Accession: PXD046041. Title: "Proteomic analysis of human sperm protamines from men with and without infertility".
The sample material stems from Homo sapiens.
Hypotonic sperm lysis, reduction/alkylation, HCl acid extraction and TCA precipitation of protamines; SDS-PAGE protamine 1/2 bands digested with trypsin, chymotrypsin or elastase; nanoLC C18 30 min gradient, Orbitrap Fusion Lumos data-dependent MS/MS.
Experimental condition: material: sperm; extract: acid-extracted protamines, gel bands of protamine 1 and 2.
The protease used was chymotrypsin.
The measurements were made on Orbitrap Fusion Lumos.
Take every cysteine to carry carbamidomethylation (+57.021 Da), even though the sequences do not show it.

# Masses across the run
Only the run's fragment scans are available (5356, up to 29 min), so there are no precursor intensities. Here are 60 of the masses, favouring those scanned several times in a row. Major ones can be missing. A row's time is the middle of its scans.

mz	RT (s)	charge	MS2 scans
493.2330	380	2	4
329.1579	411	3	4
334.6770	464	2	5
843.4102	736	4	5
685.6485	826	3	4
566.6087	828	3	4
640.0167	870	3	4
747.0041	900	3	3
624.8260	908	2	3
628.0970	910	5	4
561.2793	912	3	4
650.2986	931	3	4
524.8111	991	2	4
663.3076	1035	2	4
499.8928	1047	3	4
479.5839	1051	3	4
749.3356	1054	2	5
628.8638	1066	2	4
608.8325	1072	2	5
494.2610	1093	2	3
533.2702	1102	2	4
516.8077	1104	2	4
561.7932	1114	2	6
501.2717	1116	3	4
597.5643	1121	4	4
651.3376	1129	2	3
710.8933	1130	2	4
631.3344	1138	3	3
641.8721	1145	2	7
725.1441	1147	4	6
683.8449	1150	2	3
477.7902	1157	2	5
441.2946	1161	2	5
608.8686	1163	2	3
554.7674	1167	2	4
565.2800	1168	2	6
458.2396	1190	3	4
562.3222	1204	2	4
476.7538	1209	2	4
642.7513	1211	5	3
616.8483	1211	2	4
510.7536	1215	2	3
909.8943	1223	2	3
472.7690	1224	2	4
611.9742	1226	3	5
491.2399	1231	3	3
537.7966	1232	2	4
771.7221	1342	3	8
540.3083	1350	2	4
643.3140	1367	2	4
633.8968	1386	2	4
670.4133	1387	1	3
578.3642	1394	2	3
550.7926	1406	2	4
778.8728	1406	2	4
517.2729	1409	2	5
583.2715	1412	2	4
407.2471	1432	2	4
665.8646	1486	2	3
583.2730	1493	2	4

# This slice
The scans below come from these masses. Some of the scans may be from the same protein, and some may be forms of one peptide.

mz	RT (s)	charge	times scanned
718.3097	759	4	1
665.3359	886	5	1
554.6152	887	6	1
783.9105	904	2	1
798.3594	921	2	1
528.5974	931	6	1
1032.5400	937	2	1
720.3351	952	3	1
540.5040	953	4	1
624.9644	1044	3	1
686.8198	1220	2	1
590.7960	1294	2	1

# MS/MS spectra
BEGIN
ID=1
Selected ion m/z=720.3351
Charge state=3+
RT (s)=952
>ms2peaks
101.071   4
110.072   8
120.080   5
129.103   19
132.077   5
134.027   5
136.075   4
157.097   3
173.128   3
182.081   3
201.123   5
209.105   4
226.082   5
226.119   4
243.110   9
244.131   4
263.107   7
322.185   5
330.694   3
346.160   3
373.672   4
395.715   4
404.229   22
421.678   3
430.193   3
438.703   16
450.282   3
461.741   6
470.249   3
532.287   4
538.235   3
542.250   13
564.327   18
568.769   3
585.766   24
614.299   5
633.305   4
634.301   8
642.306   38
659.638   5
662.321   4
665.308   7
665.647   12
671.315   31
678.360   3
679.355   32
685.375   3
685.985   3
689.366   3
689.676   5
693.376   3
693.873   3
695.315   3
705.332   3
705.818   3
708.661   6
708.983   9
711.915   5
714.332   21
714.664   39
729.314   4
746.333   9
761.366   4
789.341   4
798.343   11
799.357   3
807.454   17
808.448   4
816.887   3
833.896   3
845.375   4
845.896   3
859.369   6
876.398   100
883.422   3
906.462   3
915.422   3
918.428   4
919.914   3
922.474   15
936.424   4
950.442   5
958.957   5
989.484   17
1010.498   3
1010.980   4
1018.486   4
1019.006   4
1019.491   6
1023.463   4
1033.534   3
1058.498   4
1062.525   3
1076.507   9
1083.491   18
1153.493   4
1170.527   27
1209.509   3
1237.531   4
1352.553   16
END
Sequence: none found

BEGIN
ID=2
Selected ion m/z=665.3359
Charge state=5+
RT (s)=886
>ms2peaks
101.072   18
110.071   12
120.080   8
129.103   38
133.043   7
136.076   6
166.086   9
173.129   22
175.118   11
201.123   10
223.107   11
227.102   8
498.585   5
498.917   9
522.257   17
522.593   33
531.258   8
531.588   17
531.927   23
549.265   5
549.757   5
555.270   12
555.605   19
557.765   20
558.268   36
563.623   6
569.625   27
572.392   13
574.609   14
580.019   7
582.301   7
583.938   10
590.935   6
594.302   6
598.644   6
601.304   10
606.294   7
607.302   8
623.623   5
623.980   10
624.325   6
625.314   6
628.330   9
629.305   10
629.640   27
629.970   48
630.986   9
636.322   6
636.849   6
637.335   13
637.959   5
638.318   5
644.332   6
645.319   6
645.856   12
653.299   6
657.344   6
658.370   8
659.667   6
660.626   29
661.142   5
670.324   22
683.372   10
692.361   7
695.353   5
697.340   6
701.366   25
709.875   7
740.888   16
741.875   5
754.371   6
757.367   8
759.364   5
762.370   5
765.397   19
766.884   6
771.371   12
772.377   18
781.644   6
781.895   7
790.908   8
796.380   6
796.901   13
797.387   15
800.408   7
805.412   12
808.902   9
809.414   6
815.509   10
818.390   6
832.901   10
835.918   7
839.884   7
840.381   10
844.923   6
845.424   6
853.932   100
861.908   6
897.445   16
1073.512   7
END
Sequence: TVKETVCPRTTQQSPEDCDFKKDGLVKR - 90%
Protein: Cathelicidin antimicrobial peptide (CAMP, P49913)
Matched peaks:
- imm Q, 101.072
- imm F, 120.080
- imm C(cam), 133.043
- a2, 173.129
- y1, 175.118
- b2, 201.123
- y14^3+, 569.625
- y5, 572.392
- y15^3+, 598.644
- y26^5+, 625.314
- b11-H2O^2+, 628.330
- b11^2+, 637.335
- b6, 658.370
- y11^2+, 683.372
- b12-H2O^2+, 692.361
- b12^2+, 701.366
- y12^2+, 740.888
- b13^2+, 765.397
- y13-NH3^2+, 796.901
- b7-H2O, 800.408
- y13^2+, 805.412
- b14^2+, 808.902
- y7, 815.509
- y14-H2O^2+, 844.923
- y14-NH3^2+, 845.424
- y14^2+, 853.932
- y15^2+, 897.445

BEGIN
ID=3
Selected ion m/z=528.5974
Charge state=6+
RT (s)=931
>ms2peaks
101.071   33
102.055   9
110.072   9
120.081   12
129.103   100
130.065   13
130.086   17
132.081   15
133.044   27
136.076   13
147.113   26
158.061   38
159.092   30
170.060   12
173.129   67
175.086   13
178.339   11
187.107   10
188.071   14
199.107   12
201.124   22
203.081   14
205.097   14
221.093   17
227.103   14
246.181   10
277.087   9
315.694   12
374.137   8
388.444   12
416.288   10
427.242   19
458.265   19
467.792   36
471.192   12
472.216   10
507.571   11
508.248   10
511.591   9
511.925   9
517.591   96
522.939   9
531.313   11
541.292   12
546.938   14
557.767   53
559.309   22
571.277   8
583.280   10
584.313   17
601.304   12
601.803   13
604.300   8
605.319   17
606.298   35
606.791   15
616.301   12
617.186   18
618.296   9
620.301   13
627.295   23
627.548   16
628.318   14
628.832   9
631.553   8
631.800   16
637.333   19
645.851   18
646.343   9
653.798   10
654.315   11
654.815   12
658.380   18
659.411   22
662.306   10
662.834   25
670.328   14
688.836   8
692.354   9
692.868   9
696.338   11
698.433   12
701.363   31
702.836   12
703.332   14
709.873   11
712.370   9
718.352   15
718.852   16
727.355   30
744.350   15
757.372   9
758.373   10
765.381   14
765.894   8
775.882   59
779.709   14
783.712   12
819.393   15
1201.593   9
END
Compared with scan 2, the neutral mass is about 156.10 Da lighter. Shared peaks include scan 2's b2, b6, b11^2+ and b12^2+. Moved by the same mass, divided by the ion's charge: scan 2's y5 to 416.288 (y4 here), y7 to 659.411 (y6 here), y11^2+ to 605.319 (y10^2+ here), y12^2+ to 662.834 (y11^2+ here), y13^2+ to 727.355 (y12^2+ here).
Sequence: TVKETVCPRTTQQSPEDCDFKKDGLVK - 99%
Protein: Cathelicidin antimicrobial peptide (CAMP, P49913)
Matched peaks:
- imm Q, 101.071
- imm E, 102.055
- imm F, 120.081
- y1-H2O, 129.103
- y1-NH3, 130.086
- imm C(cam), 133.044
- y1, 147.113
- a2, 173.129
- b2, 201.124
- y2, 246.181
- y4, 416.288
- b4, 458.265
- y8^2+, 467.792
- y13^3+, 517.591
- y5, 531.313
- b5, 559.309
- PRTTQ internal, 584.313
- y10^2+, 605.319
- PEDCD internal, 617.186
- b11^2+, 637.333
- y11-NH3^2+, 654.315
- y11-NH3^2+ iso1, 654.815
- b6, 658.380
- y6, 659.411
- y11^2+, 662.834
- b12-H2O^2+, 692.354
- b12^2+, 701.363
- y12-H2O^2+, 718.352
- y12-H2O^2+ iso1, 718.852
- y12^2+, 727.355
- y13^2+, 775.882
- y14^2+, 819.393

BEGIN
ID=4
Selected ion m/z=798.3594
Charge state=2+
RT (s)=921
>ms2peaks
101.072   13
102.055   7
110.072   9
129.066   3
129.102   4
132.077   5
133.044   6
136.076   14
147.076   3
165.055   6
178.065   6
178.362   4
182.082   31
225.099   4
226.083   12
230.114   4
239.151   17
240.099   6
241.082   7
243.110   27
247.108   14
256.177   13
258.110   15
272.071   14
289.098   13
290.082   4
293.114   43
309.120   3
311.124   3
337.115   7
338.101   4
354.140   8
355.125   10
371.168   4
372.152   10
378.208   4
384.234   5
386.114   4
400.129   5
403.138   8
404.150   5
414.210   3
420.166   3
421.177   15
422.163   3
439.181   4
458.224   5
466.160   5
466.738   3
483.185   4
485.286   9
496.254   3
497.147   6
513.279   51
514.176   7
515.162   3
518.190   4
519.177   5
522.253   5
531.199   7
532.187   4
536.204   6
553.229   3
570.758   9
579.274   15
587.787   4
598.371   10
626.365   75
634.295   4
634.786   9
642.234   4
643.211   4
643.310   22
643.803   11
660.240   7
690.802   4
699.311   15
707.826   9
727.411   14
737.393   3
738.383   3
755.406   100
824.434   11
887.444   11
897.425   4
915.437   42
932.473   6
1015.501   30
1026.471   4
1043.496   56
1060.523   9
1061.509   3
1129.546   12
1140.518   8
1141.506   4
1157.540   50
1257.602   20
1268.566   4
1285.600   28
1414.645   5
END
Sequence: VRQEIECQNQEY - 99%
Protein: Keratin, type I cytoskeletal 9 (KRT9, P35527) (or a close relative), a common contaminant
Matched peaks:
- imm Q, 101.072
- imm E, 102.055
- imm C(cam), 133.044
- imm Y, 136.076
- y1, 182.082
- QE-CO internal, 230.114
- b2-NH3, 239.151
- QE-H2O internal, 240.099
- QN internal, 243.110
- b2, 256.177
- QE internal, 258.110
- EC-H2O internal, 272.071
- CQ internal, 289.098
- EC internal, 290.082
- y2-H2O, 293.114
- y2, 311.124
- NQE-H2O internal, 354.140
- QNQ internal, 371.168
- NQE internal, 372.152
- b6^2+, 378.208
- b3, 384.234
- CQN internal, 403.138
- RQE internal, 414.210
- y3-H2O, 421.177
- y3, 439.181
- b7^2+, 458.224
- a4, 485.286
- b4-NH3, 496.254
- b4, 513.279
- b8^2+, 522.253
- CQNQ internal, 531.199
- ECQN internal, 532.187
- y4-NH3, 536.204
- y4, 553.229
- b9-NH3^2+, 570.758
- b9^2+, 579.274
- a5, 598.371
- b5, 626.365
- b10-H2O^2+, 634.295
- b10-NH3^2+, 634.786
- b10^2+, 643.310
- b11-NH3^2+, 699.311
- b11^2+, 707.826
- a6, 727.411
- b6-H2O, 737.393
- b6-NH3, 738.383
- b6, 755.406
- a7, 887.444
- b7-H2O, 897.425
- b7, 915.437
- a8, 1015.501
- b8-NH3, 1026.471
- b8, 1043.496
- a9, 1129.546
- b9-NH3, 1140.518
- b9, 1157.540
- a10, 1257.602
- b10-NH3, 1268.566
- b10, 1285.600
- b11, 1414.645

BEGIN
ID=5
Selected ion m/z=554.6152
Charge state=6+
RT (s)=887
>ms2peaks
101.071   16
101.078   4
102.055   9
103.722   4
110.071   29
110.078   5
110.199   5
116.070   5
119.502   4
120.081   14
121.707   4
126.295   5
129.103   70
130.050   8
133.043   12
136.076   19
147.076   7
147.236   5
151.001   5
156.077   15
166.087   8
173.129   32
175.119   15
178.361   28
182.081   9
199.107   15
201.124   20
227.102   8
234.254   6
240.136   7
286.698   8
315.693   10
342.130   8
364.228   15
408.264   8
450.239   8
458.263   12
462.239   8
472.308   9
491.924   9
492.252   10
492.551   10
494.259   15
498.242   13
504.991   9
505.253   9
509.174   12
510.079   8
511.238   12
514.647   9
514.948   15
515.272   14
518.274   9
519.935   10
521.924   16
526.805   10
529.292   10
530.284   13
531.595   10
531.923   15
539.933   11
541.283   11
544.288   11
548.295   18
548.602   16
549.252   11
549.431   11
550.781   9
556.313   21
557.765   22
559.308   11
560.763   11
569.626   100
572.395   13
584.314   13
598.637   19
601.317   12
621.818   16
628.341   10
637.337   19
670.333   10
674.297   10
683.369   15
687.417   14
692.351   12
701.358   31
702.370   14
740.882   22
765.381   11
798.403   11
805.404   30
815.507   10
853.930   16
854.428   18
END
Same neutral mass as scan 2, in a different charge state and at about the same time. Shared peaks include that scan's y5, y7, y11^2+, y12^2+, y13^2+, y14^2+, y14^3+ and y15^3+.
Sequence: TVKETVCPRTTQQSPEDCDFKKDGLVKR - 99%
Protein: Cathelicidin antimicrobial peptide (CAMP, P49913)
Matched peaks:
- imm Q, 101.071
- imm E, 102.055
- imm F, 120.081
- imm C(cam), 133.043
- a2, 173.129
- y1, 175.119
- b2, 201.124
- y5^2+, 286.698
- PED internal, 342.130
- y9^3+, 364.228
- y7^2+, 408.264
- b4, 458.263
- y8^2+, 472.308
- y12^3+, 494.259
- b5, 559.308
- y14^3+, 569.626
- y5, 572.395
- PRTTQ internal, 584.314
- y15^3+, 598.637
- b11^2+, 637.337
- y11^2+, 683.369
- y6, 687.417
- b12-H2O^2+, 692.351
- b12^2+, 701.358
- y12^2+, 740.882
- b13^2+, 765.381
- y13^2+, 805.404
- y7, 815.507
- y14^2+, 853.930
- y14^2+ iso1, 854.428

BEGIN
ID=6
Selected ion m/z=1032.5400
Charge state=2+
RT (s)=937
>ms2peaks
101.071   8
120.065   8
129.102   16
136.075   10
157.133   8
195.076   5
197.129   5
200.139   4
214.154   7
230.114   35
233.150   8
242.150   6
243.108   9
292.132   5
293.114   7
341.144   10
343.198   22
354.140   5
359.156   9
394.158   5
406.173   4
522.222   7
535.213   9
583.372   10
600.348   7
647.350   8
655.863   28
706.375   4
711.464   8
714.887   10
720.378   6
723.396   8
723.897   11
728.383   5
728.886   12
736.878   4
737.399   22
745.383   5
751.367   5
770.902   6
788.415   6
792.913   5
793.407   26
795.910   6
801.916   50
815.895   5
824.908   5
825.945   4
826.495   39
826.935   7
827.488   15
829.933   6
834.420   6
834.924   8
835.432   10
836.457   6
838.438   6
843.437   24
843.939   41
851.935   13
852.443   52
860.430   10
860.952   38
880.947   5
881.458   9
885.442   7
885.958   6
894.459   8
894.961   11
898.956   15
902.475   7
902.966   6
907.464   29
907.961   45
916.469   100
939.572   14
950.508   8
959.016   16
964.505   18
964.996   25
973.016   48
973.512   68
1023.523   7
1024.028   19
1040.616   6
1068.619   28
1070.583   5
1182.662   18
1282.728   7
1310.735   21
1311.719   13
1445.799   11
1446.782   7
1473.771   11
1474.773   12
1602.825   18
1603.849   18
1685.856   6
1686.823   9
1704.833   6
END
Sequence: IAKNRKDIENQYETQIT - 99%
Protein: Keratin, type I cytoskeletal 9 (KRT9, P35527) (or a close relative), a common contaminant
Matched peaks:
- imm Q, 101.071
- y1, 120.065
- imm Y, 136.075
- a2, 157.133
- AK internal, 200.139
- QI-CO internal, 214.154
- TQ internal, 230.114
- y2, 233.150
- QI internal, 242.150
- NQ internal, 243.108
- QY internal, 292.132
- YE internal, 293.114
- ETQ-H2O internal, 341.144
- y3-H2O, 343.198
- ETQ internal, 359.156
- NQY internal, 406.173
- QYET internal, 522.222
- ENQY internal, 535.213
- b5, 583.372
- b11-NH3^2+, 647.350
- b11^2+, 655.863
- b6, 711.464
- b12-H2O^2+, 728.383
- b12-NH3^2+, 728.886
- b12^2+, 737.399
- b13-H2O^2+, 792.913
- b13-NH3^2+, 793.407
- b13^2+, 801.916
- b7, 826.495
- b14-H2O^2+, 843.437
- b14-NH3^2+, 843.939
- b14^2+, 852.443
- b15-H2O^2+, 907.464
- b15-NH3^2+, 907.961
- b15^2+, 916.469
- b8, 939.572
- b16-NH3^2+, 964.505
- b16^2+, 973.016
- b16^2+ iso1, 973.512
- parent-NH3^2+, 1024.028
- b9, 1068.619
- b10, 1182.662
- a11, 1282.728
- b11, 1310.735
- a12, 1445.799
- b12, 1473.771
- b12 iso1, 1474.773
- b13, 1602.825
- b14-H2O, 1685.856

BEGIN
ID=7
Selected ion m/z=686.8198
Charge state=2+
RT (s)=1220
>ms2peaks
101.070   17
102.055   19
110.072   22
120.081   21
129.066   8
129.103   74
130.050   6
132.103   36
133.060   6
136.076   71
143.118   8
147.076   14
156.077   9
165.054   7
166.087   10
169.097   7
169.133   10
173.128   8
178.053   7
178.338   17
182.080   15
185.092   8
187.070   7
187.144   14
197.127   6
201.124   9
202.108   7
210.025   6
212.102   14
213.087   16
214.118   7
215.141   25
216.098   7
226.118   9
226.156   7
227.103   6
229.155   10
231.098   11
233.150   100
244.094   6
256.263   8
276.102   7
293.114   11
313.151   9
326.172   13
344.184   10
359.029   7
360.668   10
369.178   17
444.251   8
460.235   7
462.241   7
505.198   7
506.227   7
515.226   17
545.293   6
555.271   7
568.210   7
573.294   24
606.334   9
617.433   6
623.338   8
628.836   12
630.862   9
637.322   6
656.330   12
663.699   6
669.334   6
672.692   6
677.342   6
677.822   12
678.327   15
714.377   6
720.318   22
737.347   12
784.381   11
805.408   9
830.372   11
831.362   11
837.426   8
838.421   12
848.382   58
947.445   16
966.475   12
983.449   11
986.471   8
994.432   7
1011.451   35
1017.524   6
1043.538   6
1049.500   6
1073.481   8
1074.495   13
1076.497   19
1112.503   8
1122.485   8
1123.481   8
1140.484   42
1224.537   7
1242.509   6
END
Sequence: KSDLEM[Oxidation]QYETL - 99%
Protein: Keratin, type I cytoskeletal 9 (KRT9, P35527) (or a close relative), a common contaminant
Matched peaks:
- imm Q, 101.070
- imm E, 102.055
- y1, 132.103
- imm Y, 136.076
- y2-H2O, 215.141
- y2, 233.150
- b3-H2O, 313.151
- y3-H2O, 344.184
- b6^2+, 360.668
- b4, 444.251
- DLEM[Oxidation] internal, 505.198
- b8^2+, 506.227
- a5, 545.293
- b5-H2O, 555.271
- EM[Oxidation]QY internal, 568.210
- b5, 573.294
- b6-CH4SO, 656.330
- parent-H2O^2+, 677.822
- parent-H2O^2+ iso1, 678.327
- b6, 720.318
- b7-H2O, 830.372
- b7-NH3, 831.362
- b7, 848.382
- b8-CH4SO, 947.445
- a8, 983.449
- b8-NH3, 994.432
- b8, 1011.451
- b9-CH4SO, 1076.497
- a9, 1112.503
- b9-H2O, 1122.485
- b9-NH3, 1123.481
- b9, 1140.484

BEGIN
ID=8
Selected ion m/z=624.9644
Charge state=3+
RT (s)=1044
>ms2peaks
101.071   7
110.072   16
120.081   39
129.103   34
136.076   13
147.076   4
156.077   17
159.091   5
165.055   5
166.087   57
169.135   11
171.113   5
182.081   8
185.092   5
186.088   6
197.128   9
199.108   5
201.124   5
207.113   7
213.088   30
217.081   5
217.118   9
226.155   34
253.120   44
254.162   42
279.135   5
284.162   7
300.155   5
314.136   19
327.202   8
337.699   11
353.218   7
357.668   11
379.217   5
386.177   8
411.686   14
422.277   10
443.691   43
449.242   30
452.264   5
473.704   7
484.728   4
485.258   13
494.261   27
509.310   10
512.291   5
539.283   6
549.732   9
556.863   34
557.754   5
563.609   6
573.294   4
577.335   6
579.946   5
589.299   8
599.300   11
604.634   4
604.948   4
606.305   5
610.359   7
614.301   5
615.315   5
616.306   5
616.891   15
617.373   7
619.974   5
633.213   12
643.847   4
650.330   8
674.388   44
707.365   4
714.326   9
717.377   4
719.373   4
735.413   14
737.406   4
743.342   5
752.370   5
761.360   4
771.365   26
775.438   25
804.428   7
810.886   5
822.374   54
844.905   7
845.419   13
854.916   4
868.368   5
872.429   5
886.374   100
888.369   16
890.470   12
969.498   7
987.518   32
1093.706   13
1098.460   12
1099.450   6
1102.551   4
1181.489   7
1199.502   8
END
Sequence: PRPTM[Oxidation]DGDPDTPKPVSF - 99%
Protein: Cathelicidin antimicrobial peptide (CAMP, P49913)
Matched peaks:
- imm F, 120.081
- y1, 166.087
- PV-CO internal, 169.135
- PT-CO internal, 171.113
- DP-CO internal, 185.092
- PV internal, 197.128
- PT internal, 199.108
- DP internal, 213.088
- DT internal, 217.081
- PK internal, 226.155
- y2, 253.120
- b2, 254.162
- PVS internal, 284.162
- b5^2+, 300.155
- PDT internal, 314.136
- TPK internal, 327.202
- y6^2+, 337.699
- b6^2+, 357.668
- y7-H2O^2+, 379.217
- b7^2+, 386.177
- PKPV internal, 422.277
- b8^2+, 443.691
- y4, 449.242
- b4, 452.264
- y9-H2O^2+, 485.258
- y9^2+, 494.261
- PKPVS internal, 509.310
- PDTPK internal, 539.283
- b10^2+, 549.732
- y5, 577.335
- b5, 599.300
- b6-CH4SO, 650.330
- y6, 674.388
- b6, 714.326
- b14^2+, 761.360
- y7, 775.438
- b15^2+, 810.886
- b8-CH4SO, 822.374
- b8-H2O, 868.368
- b8, 886.374
- y8, 890.470
- y9-H2O, 969.498
- y9, 987.518
- b10, 1098.460
- y10, 1102.551
- b11-H2O, 1181.489
- b11, 1199.502

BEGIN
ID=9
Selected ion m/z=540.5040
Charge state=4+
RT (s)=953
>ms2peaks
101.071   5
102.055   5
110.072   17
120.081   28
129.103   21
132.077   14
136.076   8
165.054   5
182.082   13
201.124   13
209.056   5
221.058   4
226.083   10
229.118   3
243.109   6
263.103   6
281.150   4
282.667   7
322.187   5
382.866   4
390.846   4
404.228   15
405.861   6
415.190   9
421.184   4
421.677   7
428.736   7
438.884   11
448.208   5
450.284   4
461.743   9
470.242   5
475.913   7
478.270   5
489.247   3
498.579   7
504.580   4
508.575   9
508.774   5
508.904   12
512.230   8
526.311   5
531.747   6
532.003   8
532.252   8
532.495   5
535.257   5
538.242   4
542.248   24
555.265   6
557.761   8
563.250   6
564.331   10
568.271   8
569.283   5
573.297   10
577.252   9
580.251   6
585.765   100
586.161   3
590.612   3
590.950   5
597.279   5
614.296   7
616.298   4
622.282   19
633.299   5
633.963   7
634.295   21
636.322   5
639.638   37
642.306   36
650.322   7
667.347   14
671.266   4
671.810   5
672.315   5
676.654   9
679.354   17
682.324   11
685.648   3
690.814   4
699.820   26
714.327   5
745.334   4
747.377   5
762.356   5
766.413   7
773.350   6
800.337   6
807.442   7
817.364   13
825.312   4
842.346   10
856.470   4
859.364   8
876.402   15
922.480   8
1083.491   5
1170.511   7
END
Sequence: unidentified

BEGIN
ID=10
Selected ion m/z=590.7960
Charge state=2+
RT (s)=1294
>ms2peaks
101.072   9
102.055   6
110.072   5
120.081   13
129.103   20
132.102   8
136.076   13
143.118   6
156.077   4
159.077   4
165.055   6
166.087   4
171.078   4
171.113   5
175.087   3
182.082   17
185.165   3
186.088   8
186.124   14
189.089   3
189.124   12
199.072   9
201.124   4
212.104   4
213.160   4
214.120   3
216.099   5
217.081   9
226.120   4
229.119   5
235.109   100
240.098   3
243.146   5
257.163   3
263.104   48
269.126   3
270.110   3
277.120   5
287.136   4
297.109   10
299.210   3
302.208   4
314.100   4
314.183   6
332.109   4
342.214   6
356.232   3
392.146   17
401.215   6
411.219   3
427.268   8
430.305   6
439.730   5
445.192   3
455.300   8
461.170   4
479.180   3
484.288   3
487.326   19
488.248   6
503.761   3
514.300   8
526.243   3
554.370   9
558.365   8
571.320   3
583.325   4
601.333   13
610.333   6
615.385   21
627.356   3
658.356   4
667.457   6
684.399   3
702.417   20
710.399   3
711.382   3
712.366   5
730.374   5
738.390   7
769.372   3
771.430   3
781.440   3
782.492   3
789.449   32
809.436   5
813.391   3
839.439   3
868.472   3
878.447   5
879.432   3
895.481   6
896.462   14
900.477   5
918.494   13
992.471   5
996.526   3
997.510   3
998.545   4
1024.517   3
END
Sequence: DFESSGAGKIGL - 99%
Protein: Keratin, type I cytoskeletal 9 (KRT9, P35527) (or a close relative), a common contaminant
Matched peaks:
- imm E, 102.055
- imm F, 120.081
- y1, 132.102
- y2-H2O, 171.113
- GAG internal, 186.088
- GK internal, 186.124
- ES-CO internal, 189.089
- y2, 189.124
- ES-H2O internal, 199.072
- SGA internal, 216.099
- ES internal, 217.081
- a2, 235.109
- AGK internal, 257.163
- b2, 263.104
- FE internal, 277.120
- GKI internal, 299.210
- y3, 302.208
- GAGK internal, 314.183
- GKIG internal, 356.232
- b3, 392.146
- y4, 430.305
- b4-H2O, 461.170
- b4, 479.180
- y5, 487.326
- y6, 558.365
- y7, 615.385
- y8, 702.417
- y9, 789.449
- y10-H2O, 900.477
- y10, 918.494
- b10, 992.471

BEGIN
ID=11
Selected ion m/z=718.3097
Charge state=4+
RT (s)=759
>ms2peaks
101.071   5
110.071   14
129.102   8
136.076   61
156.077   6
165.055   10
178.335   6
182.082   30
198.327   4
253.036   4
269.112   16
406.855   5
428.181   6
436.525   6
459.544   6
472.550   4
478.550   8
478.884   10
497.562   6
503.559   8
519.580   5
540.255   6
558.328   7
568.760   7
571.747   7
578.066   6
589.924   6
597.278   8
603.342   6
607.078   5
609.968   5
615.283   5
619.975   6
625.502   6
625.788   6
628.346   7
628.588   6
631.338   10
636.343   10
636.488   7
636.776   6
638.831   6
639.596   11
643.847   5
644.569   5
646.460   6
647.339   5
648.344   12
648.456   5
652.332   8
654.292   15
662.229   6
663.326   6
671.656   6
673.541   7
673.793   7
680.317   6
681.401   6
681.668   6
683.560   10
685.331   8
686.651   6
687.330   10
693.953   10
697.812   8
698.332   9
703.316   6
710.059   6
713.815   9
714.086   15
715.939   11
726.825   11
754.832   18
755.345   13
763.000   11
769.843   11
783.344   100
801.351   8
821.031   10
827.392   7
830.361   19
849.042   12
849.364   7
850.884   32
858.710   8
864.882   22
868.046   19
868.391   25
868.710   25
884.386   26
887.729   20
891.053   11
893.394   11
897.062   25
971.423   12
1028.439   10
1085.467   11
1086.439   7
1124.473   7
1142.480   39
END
Sequence: GRGSRGGSGGSYGGGGSGGGYGGGSGSRGGSGGSY - 99%
Protein: Keratin, type I cytoskeletal 9 (KRT9, P35527) (or a close relative), a common contaminant
Matched peaks:
- imm Y, 136.076
- y1, 182.082
- y2, 269.112
- b16^3+, 436.525
- b19^3+, 503.559
- b12^2+, 540.255
- b13^2+, 568.760
- y14^2+, 571.747
- b14^2+, 597.278
- b15^2+, 625.788
- b16^2+, 654.292
- b17^2+, 697.812
- b8-NH3, 698.332
- parent-H2O^4+, 713.815
- b19^2+, 754.832
- b9-NH3, 755.345
- b28^3+, 763.000
- b20^2+, 783.344
- b32^3+, 849.042
- b21^2+, 864.882
- b33^3+, 868.046
- y10, 884.386
- b22^2+, 893.394
- b34^3+, 897.062
- y11, 971.423
- y12, 1028.439
- y13, 1085.467
- y14-H2O, 1124.473
- y14, 1142.480

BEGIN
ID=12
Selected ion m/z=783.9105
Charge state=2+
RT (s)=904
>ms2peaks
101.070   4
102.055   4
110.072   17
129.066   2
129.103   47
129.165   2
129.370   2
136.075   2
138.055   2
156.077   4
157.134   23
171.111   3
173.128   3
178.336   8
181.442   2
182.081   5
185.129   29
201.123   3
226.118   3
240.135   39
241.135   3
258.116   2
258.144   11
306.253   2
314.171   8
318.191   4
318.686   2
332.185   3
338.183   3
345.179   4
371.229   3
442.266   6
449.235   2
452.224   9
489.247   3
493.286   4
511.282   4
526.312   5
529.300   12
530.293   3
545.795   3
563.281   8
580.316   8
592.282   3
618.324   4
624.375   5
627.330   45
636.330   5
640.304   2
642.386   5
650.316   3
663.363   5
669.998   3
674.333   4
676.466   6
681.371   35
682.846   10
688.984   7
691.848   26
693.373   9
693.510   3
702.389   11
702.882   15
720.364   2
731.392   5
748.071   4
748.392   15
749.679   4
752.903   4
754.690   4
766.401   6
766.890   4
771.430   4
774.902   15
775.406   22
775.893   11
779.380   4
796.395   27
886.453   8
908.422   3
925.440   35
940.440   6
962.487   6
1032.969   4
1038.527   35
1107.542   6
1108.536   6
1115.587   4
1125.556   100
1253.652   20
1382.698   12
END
Sequence: ALEKSLEDTKNRY - 99%
Protein: Keratin, type I cytoskeletal 9 (KRT9, P35527) (or a close relative), a common contaminant
Matched peaks:
- imm E, 102.055
- imm Y, 136.075
- a2, 157.134
- SL-CO internal, 173.128
- y1, 182.081
- b2, 185.129
- SL internal, 201.123
- EK-H2O internal, 240.135
- EK internal, 258.144
- b3, 314.171
- y2, 338.183
- EKS internal, 345.179
- LEK internal, 371.229
- b4, 442.266
- y3, 452.224
- b5-H2O, 511.282
- b5, 529.300
- y9^2+, 563.281
- y4, 580.316
- y10-H2O^2+, 618.324
- b6-H2O, 624.375
- y10^2+, 627.330
- b6, 642.386
- y5-H2O, 663.363
- y5, 681.371
- y11-H2O^2+, 682.846
- y11^2+, 691.848
- b12^2+, 693.373
- y12^2+, 748.392
- b7, 771.430
- parent-H2O^2+, 774.902
- parent-NH3^2+, 775.406
- y6-NH3, 779.380
- y6, 796.395
- b8, 886.453
- y7-NH3, 908.422
- y7, 925.440
- y8, 1038.527
- y9-H2O, 1107.542
- y9-NH3, 1108.536
- b10, 1115.587
- y9, 1125.556
- y10, 1253.652
- y11, 1382.698

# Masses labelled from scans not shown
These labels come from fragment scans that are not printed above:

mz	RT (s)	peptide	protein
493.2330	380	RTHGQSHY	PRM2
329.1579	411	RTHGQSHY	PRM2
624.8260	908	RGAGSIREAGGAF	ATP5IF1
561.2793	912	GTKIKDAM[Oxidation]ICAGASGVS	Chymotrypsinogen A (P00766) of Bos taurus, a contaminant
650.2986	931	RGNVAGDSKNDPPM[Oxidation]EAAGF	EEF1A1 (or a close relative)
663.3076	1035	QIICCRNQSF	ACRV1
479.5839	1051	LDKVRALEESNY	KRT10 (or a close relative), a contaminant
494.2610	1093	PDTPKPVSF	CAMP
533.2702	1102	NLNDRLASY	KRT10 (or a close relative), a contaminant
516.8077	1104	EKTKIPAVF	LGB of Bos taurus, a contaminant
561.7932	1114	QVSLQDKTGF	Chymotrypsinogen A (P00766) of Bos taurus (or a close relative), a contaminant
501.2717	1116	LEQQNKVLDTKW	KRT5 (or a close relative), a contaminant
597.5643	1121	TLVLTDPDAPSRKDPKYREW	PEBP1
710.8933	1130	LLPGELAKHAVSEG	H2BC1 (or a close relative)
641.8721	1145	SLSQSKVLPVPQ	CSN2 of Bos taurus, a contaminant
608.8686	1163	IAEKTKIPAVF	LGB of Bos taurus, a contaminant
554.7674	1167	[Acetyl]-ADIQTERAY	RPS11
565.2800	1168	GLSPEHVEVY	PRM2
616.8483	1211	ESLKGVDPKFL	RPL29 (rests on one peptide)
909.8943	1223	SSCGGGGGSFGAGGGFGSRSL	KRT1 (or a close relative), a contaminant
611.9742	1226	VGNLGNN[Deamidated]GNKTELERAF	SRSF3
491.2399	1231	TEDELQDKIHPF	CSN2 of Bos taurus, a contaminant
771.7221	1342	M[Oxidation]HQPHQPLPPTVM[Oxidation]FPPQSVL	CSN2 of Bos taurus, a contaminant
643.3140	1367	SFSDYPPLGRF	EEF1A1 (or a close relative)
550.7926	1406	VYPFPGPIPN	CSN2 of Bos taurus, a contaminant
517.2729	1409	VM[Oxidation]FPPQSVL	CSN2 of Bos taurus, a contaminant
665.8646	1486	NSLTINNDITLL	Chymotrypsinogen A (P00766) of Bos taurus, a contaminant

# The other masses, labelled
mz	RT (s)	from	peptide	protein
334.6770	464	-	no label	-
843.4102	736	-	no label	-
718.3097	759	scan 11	GRGSRGGSGGSYGGGGSGGGYGGGSGSRGGSGGSY	KRT9 (or a close relative), a contaminant
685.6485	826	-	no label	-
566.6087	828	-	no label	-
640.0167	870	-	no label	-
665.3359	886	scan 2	TVKETVCPRTTQQSPEDCDFKKDGLVKR	CAMP
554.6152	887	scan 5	TVKETVCPRTTQQSPEDCDFKKDGLVKR	CAMP
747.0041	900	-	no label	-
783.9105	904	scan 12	ALEKSLEDTKNRY	KRT9 (or a close relative), a contaminant
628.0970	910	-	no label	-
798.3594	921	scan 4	VRQEIECQNQEY	KRT9 (or a close relative), a contaminant
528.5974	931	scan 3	TVKETVCPRTTQQSPEDCDFKKDGLVK	CAMP
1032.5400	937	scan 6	IAKNRKDIENQYETQIT	KRT9 (or a close relative), a contaminant
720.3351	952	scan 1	no label	-
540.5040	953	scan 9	no label	-
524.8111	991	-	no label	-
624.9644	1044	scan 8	PRPTM[Oxidation]DGDPDTPKPVSF	CAMP
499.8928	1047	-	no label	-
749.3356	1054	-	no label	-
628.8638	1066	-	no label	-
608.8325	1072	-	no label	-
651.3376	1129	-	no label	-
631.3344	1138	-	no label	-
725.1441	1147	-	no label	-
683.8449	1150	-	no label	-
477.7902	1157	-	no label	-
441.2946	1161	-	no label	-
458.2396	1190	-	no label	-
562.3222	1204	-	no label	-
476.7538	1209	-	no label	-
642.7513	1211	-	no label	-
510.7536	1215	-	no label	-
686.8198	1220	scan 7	KSDLEM[Oxidation]QYETL	KRT9 (or a close relative), a contaminant
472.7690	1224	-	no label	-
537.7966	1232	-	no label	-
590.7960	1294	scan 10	DFESSGAGKIGL	KRT9 (or a close relative), a contaminant
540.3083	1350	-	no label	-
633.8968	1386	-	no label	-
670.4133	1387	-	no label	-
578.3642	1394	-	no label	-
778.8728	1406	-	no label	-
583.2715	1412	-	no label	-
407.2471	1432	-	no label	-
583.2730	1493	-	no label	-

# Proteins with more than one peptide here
- Scans 2, 3, 5 and 8: 3 peptides of Cathelicidin antimicrobial peptide (CAMP, P49913). These scans cover residues 63-107 of its 170 residues.
- Scans 4, 6, 7, 10, 11 and 12: 6 peptides of Keratin, type I cytoskeletal 9 (KRT9, P35527), a common contaminant. These scans cover residues 271-281, 334-350, 393-405, 426-437, 464-475 and 486-520 of its 623 residues.